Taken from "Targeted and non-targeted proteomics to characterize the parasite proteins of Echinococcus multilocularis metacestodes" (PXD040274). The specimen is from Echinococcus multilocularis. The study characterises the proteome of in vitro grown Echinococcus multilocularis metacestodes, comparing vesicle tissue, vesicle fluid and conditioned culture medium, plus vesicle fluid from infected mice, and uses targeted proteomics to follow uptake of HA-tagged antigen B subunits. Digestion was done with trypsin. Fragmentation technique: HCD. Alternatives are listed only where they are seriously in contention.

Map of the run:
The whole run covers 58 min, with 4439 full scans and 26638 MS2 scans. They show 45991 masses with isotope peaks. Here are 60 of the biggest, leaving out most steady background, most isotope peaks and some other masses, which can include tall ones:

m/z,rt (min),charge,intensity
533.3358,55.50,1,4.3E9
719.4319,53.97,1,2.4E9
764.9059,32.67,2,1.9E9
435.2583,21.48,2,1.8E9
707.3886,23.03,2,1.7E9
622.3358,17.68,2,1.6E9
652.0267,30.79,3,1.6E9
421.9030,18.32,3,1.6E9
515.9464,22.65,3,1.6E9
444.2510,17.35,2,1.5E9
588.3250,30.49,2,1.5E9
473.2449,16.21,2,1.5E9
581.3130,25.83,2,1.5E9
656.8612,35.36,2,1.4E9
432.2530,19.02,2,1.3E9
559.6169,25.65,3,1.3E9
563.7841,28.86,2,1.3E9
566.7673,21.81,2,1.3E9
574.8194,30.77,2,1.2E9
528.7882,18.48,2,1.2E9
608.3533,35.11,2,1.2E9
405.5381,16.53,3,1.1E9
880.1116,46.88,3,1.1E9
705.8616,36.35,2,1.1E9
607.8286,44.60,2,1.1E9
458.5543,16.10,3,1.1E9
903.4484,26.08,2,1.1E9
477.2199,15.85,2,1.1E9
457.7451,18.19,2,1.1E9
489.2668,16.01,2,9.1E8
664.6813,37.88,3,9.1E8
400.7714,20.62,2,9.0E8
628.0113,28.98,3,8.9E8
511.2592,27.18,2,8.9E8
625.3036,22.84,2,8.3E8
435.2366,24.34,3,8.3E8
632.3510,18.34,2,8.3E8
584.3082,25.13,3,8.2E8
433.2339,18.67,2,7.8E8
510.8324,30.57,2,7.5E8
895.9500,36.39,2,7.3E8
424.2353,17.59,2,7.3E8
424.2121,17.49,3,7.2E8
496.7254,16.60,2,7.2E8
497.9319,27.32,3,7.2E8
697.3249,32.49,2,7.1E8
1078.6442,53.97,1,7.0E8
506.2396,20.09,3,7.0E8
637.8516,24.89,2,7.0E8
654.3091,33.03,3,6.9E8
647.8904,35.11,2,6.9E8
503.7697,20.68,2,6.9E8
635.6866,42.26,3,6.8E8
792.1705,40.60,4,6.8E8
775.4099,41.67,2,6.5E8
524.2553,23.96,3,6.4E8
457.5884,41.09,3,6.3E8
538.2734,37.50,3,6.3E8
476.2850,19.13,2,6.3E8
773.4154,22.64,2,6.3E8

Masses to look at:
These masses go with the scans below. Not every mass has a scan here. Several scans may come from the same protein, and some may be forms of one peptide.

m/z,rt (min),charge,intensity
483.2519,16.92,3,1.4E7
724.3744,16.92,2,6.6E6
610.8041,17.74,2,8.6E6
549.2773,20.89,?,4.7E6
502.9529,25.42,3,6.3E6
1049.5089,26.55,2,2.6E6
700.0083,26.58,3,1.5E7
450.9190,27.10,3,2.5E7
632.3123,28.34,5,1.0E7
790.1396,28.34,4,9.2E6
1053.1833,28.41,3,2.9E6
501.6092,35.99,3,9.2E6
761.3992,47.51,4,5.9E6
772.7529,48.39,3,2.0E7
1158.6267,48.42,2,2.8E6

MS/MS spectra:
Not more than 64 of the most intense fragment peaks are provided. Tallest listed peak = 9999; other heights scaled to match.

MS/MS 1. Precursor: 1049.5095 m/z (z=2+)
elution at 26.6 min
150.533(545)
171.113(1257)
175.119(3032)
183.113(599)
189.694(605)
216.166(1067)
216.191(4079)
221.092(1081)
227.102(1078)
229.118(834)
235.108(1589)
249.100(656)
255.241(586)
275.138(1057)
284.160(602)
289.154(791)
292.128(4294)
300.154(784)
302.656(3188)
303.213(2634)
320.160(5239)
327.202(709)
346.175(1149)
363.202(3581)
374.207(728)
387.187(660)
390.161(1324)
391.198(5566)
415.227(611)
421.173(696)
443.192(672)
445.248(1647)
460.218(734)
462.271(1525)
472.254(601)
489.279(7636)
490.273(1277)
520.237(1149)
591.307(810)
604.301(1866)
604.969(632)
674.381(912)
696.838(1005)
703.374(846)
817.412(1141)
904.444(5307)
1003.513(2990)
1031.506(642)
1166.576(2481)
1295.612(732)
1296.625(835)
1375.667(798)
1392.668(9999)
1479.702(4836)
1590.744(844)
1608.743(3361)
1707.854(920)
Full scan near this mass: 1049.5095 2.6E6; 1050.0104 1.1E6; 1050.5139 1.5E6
Ions assigned: 171.113 int. AV, 175.119 y1, 221.092 int. GY, 227.102 int. PE, 229.118 int. VE, 235.108 int. YA, 292.128 int. GYA, 300.154 int. AVE, 303.213 y2, 320.160 b3, 363.202 a4, 387.187 int. AVES, 390.161 int. PEY, 391.198 b4, 415.227 y3-17, 472.254 b5-18, 489.279 y4, 604.301 y5, 696.838 y12(2+), 703.374 y6, 817.412 y7, 904.444 y8, 1003.513 y9, 1166.576 y10, 1295.612 y11, 1296.625 y11+i, 1392.668 y12, 1479.702 y13, 1590.744 y14-18, 1608.743 y14
Rank 1: VGYAVESPEYVSNVDGEKR, probability 0.99

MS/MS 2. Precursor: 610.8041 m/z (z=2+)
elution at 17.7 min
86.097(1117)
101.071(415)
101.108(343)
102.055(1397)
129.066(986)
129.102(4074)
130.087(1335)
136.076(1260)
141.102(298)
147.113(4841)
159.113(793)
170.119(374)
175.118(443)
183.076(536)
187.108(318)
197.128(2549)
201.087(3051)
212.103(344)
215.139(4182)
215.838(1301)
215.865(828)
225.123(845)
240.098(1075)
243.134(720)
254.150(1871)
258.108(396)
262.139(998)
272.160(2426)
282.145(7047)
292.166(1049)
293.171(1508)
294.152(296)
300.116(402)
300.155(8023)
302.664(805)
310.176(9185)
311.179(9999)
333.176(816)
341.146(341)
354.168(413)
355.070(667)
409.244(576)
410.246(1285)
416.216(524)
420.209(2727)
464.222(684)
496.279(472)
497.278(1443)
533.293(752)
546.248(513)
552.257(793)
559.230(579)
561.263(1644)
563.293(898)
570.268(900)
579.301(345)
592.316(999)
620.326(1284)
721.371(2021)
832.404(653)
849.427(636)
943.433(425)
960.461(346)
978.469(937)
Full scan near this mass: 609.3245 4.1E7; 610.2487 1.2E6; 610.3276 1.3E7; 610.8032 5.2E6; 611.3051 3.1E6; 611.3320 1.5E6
Ions assigned: 86.097 imm L/I, 101.071 imm Q, 101.108 imm K, 102.055 a1, 129.102 y1-18, 130.087 y1-17, 147.113 y1, 215.139 a2, 225.123 b2-18, 243.134 b2, 254.150 int. ISA-18, 262.139 y2, 272.160 int. ISA, 333.176 y3, 354.168 b3-18, 416.216 y8-18(2+), 420.209 y4, 533.293 y5, 620.326 y6, 721.371 y7, 832.404 y8-17, 849.427 y8, 960.461 y9-18, 978.469 y9
Rank 1: EIEQTSISADK, probability 0.99

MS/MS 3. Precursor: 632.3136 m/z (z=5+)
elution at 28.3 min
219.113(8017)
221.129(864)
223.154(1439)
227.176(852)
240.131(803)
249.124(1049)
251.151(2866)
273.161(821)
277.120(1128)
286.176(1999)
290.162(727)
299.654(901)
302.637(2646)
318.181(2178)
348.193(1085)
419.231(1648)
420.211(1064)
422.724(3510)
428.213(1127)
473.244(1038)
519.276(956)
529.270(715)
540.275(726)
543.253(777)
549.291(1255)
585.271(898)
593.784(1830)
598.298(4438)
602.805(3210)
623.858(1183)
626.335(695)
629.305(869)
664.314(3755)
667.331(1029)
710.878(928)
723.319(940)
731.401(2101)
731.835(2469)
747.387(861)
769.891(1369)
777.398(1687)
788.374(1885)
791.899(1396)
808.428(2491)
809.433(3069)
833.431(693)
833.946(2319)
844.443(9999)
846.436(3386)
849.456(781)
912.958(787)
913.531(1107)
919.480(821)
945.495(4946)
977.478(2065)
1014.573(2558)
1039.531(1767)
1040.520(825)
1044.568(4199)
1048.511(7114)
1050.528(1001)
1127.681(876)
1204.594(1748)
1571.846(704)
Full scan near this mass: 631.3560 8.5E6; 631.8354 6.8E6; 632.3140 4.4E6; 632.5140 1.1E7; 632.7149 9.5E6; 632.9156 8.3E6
Ions assigned: 428.213 int. KPSD, 529.270 b4, 543.253 b9(2+), 549.291 y5, 585.271 b10-17(2+), 593.784 b10(2+), 602.805 y11(2+), 626.335 b5, 664.314 y6, 723.319 b12-17(2+), 731.835 b12(2+), 777.398 y7, 788.374 b13(2+), 791.899 y14(2+), 912.958 y16(2+), 977.478 b16(2+), 1204.594 y11
Rank 1: KDERPGEC(cam)ITFELYSKPSDKIDATTEK, probability 0.90

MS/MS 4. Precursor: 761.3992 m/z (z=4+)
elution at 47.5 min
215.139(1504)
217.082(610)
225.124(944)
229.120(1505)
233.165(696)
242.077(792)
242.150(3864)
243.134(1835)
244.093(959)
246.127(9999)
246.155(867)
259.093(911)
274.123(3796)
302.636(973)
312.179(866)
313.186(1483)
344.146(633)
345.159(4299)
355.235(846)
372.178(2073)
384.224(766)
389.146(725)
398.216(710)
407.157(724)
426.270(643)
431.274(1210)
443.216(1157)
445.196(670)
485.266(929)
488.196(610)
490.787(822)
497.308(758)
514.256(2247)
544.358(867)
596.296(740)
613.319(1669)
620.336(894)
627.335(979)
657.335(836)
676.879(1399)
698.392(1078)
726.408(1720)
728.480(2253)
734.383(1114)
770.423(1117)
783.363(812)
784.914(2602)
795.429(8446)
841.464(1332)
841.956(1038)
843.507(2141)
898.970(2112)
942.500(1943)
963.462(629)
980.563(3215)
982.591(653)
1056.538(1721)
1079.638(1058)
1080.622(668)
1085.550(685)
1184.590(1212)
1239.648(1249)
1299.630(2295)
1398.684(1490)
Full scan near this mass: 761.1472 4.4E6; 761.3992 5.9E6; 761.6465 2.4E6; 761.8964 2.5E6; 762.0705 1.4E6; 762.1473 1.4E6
Ions assigned: 225.124 b2-17, 242.150 b2, 344.146 int. DLD, 355.235 b3, 372.178 int. LEE, 407.157 int. FGSD, 426.270 int. ALLQ, 431.274 y3, 445.196 int. DLTD, 490.787 y8(2+), 544.358 y4, 596.296 b5-17, 613.319 b5, 620.336 y10(2+), 676.879 y11(2+), 726.408 b6, 728.480 y6, 784.914 y13(2+), 841.464 y14(2+), 843.507 y7, 898.970 y15(2+), 980.563 y8, 1056.538 y18(2+), 1079.638 y9
Rank 1: LQLEEIFGSDLDLTDLC(cam)VHDALLQKR as its M+1 isotope, probability 0.99

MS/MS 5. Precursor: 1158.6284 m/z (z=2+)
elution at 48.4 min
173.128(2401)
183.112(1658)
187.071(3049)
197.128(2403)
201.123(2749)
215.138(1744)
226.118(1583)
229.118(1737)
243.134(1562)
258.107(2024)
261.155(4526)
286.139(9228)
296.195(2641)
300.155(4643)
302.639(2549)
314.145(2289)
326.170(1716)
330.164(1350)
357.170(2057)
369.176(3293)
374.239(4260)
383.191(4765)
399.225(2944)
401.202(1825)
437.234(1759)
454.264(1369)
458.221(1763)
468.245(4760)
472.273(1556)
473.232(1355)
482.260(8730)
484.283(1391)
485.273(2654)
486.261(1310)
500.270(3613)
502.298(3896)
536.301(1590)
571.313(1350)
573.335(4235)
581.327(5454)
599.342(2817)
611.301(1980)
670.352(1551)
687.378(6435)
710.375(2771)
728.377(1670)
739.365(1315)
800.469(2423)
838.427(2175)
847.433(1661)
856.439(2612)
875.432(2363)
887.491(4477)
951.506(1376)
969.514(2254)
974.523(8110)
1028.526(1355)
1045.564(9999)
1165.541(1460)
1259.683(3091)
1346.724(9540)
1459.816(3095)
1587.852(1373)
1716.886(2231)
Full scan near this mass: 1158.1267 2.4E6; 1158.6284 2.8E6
Ions assigned: 173.128 int. TV-28, 183.112 int. TV-18, 187.071 int. GE, 197.128 int. LT-18, 201.123 int. TV, 215.138 int. LT, 229.118 int. VE, 243.134 int. EL, 258.107 int. EQ, 261.155 y2, 286.139 b3, 300.155 int. GEL, 314.145 int. NAQ, 330.164 int. TVE, 374.239 y3, 399.225 b4, 401.202 int. GELT, 458.221 int. TVEQ, 472.273 a5, 482.260 b5-18, 484.283 y4-18, 485.273 y4-17, 500.270 b5, 502.298 y4, 571.313 y11-17(2+), 573.335 y5, 581.327 b6-18, 599.342 b6, 670.352 y6-17, 687.378 y6, 710.375 b7-18, 728.377 b7, 800.469 y7, 838.427 b8-18, 856.439 b8, 887.491 y8, 951.506 b9-18, 969.514 b9, 974.523 y9, 1028.526 y10-17, 1045.564 y10, 1259.683 y12, 1346.724 y13, 1459.816 y14, 1587.852 y15, 1716.886 y16
Rank 1: VGELTVEQISTLASSLNAQLNK as its M+1 isotope, probability 0.99

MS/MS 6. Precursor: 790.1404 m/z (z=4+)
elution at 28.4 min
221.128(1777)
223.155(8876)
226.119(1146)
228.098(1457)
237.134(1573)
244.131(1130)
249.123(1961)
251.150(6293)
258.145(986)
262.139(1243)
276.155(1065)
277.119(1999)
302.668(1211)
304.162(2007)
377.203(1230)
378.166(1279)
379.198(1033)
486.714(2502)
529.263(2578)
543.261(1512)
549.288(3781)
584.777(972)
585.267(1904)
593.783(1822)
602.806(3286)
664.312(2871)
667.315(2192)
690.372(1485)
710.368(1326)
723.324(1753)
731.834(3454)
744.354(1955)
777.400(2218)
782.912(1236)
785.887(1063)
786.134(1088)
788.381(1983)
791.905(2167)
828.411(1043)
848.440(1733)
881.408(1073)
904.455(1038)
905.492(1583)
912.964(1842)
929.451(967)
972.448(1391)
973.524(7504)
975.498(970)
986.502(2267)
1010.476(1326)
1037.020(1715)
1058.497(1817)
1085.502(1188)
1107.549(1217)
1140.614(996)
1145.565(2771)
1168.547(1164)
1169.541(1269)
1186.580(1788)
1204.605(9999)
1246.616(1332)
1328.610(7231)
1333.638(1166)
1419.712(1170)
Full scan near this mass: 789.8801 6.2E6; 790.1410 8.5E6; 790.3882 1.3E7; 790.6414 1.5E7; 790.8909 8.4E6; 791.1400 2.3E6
The same neutral mass as scan 3, at another charge and at about the same time. Recurring here: that scan's b13(2+), y5, y6, y7, y11, y11(2+), y14(2+) and y16(2+).
Ions assigned: 221.128 int. TF-28, 226.119 b2-18, 244.131 b2, 249.123 int. TF, 258.145 y2-18, 276.155 y2, 277.119 int. FE, 377.203 y3, 378.166 int. TFE, 379.198 int. YSK, 486.714 b8(2+), 529.263 b4, 543.261 b9(2+), 549.288 y5, 584.777 b10-18(2+), 585.267 b10-17(2+), 593.783 b10(2+), 602.806 y11(2+), 664.312 y6, 667.315 b11(2+), 710.368 y13(2+), 723.324 b12-17(2+), 731.834 b12(2+), 777.400 y7, 785.887 p-17(4+), 786.134 p-17(4+)+i, 788.381 b13(2+), 791.905 y14(2+), 848.440 y15(2+), 904.455 y16-17(2+), 905.492 y8, 912.964 y16(2+), 986.502 y17(2+), 1010.476 y26(3+), 1037.020 y18(2+), 1085.502 b9, 1107.549 y10, 1168.547 b10-18, 1169.541 b10-17, 1186.580 y11-18, 1204.605 y11, 1333.638 b11, 1419.712 y13
Rank 1: KDERPGEC(cam)ITFELYSKPSDKIDATTEK, probability 0.99

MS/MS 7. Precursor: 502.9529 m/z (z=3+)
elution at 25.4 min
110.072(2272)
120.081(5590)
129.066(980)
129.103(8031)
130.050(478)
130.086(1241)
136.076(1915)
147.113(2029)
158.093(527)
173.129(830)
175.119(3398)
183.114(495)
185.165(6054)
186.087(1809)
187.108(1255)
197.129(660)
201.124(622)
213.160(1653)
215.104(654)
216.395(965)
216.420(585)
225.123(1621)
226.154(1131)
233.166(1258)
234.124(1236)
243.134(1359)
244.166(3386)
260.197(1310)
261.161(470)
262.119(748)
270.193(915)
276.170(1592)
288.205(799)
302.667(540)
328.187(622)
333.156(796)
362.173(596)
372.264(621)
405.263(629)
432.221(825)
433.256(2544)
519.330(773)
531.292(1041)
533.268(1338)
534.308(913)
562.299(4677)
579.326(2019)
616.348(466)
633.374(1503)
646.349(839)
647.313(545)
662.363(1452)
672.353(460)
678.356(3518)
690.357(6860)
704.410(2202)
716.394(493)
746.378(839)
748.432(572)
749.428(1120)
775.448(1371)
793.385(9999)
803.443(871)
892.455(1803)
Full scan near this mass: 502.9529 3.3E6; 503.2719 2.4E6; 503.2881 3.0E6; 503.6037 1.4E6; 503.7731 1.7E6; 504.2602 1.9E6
Ions assigned: 120.081 imm F, 129.103 y1-18, 130.086 y1-17, 136.076 imm Y, 147.113 y1, 226.154 y2-18, 244.166 y2, 270.193 b2, 333.156 int. ANF, 372.264 y3, 405.263 a3, 433.256 b3, 519.330 y4, 534.308 a4, 562.299 b4, 616.348 y5-17, 633.374 y5, 662.363 a5, 672.353 b5-18, 690.357 b5, 704.410 y6, 775.448 a6, 803.443 b6
Rank 1: RLYEQIANFKPK, probability 0.99

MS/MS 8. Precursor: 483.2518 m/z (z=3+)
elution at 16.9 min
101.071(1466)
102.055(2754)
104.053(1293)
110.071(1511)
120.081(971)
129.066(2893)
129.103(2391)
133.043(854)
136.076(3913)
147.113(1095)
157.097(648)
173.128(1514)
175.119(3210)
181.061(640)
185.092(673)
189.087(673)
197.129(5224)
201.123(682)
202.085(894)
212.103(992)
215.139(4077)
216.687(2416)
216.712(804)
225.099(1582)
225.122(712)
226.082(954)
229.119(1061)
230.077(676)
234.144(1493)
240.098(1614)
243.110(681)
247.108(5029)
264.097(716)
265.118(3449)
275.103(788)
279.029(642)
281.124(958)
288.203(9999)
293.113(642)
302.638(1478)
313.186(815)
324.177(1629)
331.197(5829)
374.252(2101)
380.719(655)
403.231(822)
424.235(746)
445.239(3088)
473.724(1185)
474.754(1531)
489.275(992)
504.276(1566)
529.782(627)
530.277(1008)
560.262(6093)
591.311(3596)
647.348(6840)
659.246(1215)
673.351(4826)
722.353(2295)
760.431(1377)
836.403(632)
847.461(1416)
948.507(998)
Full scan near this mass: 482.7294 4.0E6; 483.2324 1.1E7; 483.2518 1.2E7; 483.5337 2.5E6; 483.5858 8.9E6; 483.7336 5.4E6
Relative to scan 2, this peptide measures about 227.14 Da heavier. Shifted by that mass: that scan's y1 to 374.252 (y3 here), y2 to 489.275 (y4 here), y4 to 647.348 (y6 here), y5 to 760.431 (y7 here), y6 to 847.461 (y8 here).
Ions assigned: 101.071 imm Q, 102.055 a1, 175.119 y1, 215.139 a2, 225.122 b2-18, 324.177 y6(2+), 374.252 y3, 380.719 y7(2+), 424.235 y8(2+), 474.754 y9(2+), 489.275 y4, 529.782 y10-18(2+), 530.277 y10-17(2+), 647.348 y6, 760.431 y7, 847.461 y8, 948.507 y9
Rank 1: EIEQTSISADKAR, probability 0.99

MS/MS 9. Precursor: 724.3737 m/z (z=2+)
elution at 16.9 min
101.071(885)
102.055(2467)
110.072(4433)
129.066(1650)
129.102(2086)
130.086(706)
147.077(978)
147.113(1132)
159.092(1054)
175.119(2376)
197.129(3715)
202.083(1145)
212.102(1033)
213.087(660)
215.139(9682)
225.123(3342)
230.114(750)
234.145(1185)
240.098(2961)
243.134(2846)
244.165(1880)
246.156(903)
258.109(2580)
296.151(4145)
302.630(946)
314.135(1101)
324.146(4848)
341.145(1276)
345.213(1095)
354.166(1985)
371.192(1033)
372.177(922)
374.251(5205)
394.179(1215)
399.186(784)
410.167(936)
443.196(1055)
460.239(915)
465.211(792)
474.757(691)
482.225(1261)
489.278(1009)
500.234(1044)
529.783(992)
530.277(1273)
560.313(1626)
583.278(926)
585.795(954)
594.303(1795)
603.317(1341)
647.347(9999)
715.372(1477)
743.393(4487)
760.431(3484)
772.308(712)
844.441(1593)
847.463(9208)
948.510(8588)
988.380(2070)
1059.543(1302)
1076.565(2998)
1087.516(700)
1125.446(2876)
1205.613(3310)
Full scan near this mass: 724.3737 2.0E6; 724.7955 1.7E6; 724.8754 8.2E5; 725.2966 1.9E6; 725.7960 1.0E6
Same neutral mass as scan 8, at another charge and at about the same time. Recurring here: that scan's y1, y3, y4, y6, y7, y8, y9 and y9(2+).
Ions assigned: 101.071 imm Q, 102.055 a1, 175.119 y1, 212.102 int. QT-18, 215.139 a2, 225.123 b2-18, 230.114 int. QT, 240.098 int. EQ-18, 243.134 b2, 246.156 y2, 258.109 int. EQ, 354.166 b3-18, 371.192 int. IEQ, 372.177 b3, 374.251 y3, 474.757 y9(2+), 482.225 b4-18, 489.278 y4, 500.234 b4, 529.783 y10-18(2+), 530.277 y10-17(2+), 560.313 y5, 594.303 y11-18(2+), 647.347 y6, 715.372 p-18(2+), 760.431 y7, 847.463 y8, 948.510 y9, 1059.543 y10-17, 1076.565 y10, 1205.613 y11
Rank 1: EIEQTSISADKAR, probability 0.99
Likely co-fragmented peptide: HWHSEC(cam)FAC(cam)SK [z=2] - 147.113 y1, 234.145 y2, 324.146 b2, 394.179 y3, 465.211 y4, 772.308 y6, 988.380 y8, 1125.446 y9

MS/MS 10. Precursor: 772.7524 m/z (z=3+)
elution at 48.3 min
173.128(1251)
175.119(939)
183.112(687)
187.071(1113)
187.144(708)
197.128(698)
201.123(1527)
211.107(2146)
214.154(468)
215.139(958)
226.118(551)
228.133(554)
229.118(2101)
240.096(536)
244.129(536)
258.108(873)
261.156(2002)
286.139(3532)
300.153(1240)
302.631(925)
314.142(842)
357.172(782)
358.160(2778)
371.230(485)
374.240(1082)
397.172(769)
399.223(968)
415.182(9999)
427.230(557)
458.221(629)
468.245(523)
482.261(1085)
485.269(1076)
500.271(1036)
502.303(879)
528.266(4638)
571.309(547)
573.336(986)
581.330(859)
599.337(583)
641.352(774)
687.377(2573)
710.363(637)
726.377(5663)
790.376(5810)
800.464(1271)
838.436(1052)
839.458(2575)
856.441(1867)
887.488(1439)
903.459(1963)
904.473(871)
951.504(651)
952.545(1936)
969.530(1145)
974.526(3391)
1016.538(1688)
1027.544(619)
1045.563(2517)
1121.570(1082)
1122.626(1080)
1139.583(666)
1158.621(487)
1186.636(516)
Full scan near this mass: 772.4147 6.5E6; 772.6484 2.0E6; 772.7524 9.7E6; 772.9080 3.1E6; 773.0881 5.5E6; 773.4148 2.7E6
Ions assigned: 244.129 y2-17, 261.156 y2, 286.139 b3, 300.153 int. GEL, 371.230 a4, 374.240 y3, 399.223 b4, 427.230 int. LNAQ, 458.221 int. TVEQ, 482.261 b5-18, 485.269 y4-17, 500.271 b5, 502.303 y4, 571.309 y11-17(2+), 573.336 y5, 581.330 b6-18, 599.337 b6, 687.377 y6, 800.464 y7, 838.436 b8-18, 856.441 b8, 887.488 y8, 969.530 b9, 974.526 y9, 1027.544 y10-18, 1045.563 y10, 1139.583 b11-18
Rank 1: VGELTVEQISTLASSLNAQLNK as its M+1 isotope, probability 0.99

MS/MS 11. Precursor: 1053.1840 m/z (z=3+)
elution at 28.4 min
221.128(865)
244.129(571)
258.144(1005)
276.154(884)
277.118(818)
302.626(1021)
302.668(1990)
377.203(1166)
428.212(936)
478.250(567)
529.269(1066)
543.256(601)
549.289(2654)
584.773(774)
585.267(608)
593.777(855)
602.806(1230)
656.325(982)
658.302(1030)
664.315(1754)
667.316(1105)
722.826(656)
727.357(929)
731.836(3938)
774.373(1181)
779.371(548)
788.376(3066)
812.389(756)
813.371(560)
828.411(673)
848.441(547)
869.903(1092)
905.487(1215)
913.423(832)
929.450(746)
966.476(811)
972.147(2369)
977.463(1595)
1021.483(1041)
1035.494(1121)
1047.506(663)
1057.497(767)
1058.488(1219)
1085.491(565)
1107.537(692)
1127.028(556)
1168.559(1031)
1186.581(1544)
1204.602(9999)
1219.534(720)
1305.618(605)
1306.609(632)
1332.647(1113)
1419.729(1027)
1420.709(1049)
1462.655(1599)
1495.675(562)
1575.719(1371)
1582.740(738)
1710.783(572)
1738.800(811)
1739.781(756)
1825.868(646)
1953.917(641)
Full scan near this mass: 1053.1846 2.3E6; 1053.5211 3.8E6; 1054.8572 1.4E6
The same neutral mass as scan 3, in a different charge state and at about the same time. Shared peaks include scan 3's b10(2+), b12(2+), b13(2+), b16(2+), y5, y6, y11 and y11(2+).
Ions assigned: 244.129 b2, 258.144 y2-18, 276.154 y2, 277.118 int. FE, 377.203 y3, 428.212 int. KPSD, 478.250 y4, 529.269 b4, 543.256 b9(2+), 549.289 y5, 584.773 b10-18(2+), 585.267 b10-17(2+), 593.777 b10(2+), 602.806 y11(2+), 656.325 int. PSDKID, 658.302 b11-18(2+), 664.315 y6, 667.316 b11(2+), 722.826 b12-18(2+), 731.836 b12(2+), 779.371 b13-18(2+), 788.376 b13(2+), 812.389 b7, 848.441 y15(2+), 869.903 b14(2+), 905.487 y8, 913.423 b15(2+), 972.147 y25(3+), 977.463 b16(2+), 1047.506 p-17(3+), 1085.491 b9, 1107.537 y10, 1127.028 b19(2+), 1186.581 y11-18, 1204.602 y11, 1306.609 y23-17(2+), 1419.729 y13, 1462.655 b12, 1575.719 b13, 1738.800 b14, 1953.917 b16
Rank 1: KDERPGEC(cam)ITFELYSKPSDKIDATTEK, probability 0.99

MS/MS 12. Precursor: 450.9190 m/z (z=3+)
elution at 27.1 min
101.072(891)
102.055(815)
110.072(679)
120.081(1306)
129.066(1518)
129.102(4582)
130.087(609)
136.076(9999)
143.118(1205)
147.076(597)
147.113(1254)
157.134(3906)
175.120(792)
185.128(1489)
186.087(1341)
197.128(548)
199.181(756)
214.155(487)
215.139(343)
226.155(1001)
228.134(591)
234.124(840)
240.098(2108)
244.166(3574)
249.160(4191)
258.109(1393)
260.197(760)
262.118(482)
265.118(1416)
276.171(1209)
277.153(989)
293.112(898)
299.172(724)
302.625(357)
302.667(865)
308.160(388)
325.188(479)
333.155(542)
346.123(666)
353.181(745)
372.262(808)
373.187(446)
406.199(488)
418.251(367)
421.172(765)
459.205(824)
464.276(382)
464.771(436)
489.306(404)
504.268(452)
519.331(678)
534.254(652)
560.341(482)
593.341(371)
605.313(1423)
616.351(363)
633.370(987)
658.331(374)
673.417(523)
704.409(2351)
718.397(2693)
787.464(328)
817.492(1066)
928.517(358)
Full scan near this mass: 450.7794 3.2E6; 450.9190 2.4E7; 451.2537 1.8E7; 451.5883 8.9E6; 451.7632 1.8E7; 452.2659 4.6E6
Against scan 7, the neutral mass is about 156.10 Da lighter. Shared peaks include scan 7's y1, y2, y3, y4, y5 and y6. Moved by the same mass: scan 7's b3 to 277.153 (b2 here), b4 to 406.199 (b3 here), b5 to 534.254 (b4 here).
Ions assigned: 101.072 imm Q, 102.055 imm E, 120.081 imm F, 129.102 y1-18, 130.087 y1-17, 136.076 imm Y, 147.113 y1, 226.155 y2-18, 244.166 y2, 249.160 a2, 277.153 b2, 299.172 int. IAN, 333.155 int. ANF, 372.262 y3, 406.199 b3, 421.172 int. YEQ, 464.771 y8-17(2+), 519.331 y4, 534.254 b4, 616.351 y5-17, 633.370 y5, 704.409 y6, 817.492 y7, 928.517 y8-17
Rank 1: LYEQIANFKPK, probability 0.99

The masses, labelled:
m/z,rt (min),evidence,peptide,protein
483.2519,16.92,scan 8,EIEQTSISADKAR,Dynactin subunit (A0A068YCT6)
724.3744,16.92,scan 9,EIEQTSISADKAR,Dynactin subunit (A0A068YCT6)
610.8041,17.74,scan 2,EIEQTSISADK,Dynactin subunit (A0A068YCT6)
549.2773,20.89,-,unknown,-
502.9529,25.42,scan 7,RLYEQIANFKPK,Dynactin subunit (A0A068YCT6)
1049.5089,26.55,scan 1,VGYAVESPEYVSNVDGEKR,Dynactin subunit (A0A068YCT6)
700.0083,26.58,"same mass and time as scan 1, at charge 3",VGYAVESPEYVSNVDGEKR,Dynactin subunit (A0A068YCT6)
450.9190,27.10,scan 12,LYEQIANFKPK,Dynactin subunit (A0A068YCT6)
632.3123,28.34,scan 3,KDERPGEC(cam)ITFELYSKPSDKIDATTEK,Dynactin subunit (A0A068YCT6)
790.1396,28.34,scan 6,KDERPGEC(cam)ITFELYSKPSDKIDATTEK,Dynactin subunit (A0A068YCT6)
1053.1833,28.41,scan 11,KDERPGEC(cam)ITFELYSKPSDKIDATTEK,Dynactin subunit (A0A068YCT6)
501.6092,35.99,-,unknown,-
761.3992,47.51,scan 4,LQLEEIFGSDLDLTDLC(cam)VHDALLQKR as its M+1 isotope,Dynactin subunit (A0A068YCT6)
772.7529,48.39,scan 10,VGELTVEQISTLASSLNAQLNK as its M+1 isotope,Dynactin subunit (A0A068YCT6)
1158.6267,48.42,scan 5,VGELTVEQISTLASSLNAQLNK as its M+1 isotope,Dynactin subunit (A0A068YCT6)

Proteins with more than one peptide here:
- Scans 1, 2, 3, 4, 5, 6, 7, 8, 9, 10, 11 and 12: 8 peptides of Dynactin subunit (EmuJ_000871600, A0A068YCT6). These scans cover residues 46-58, 83-101, 135-193 and 198-224 of its 395 residues.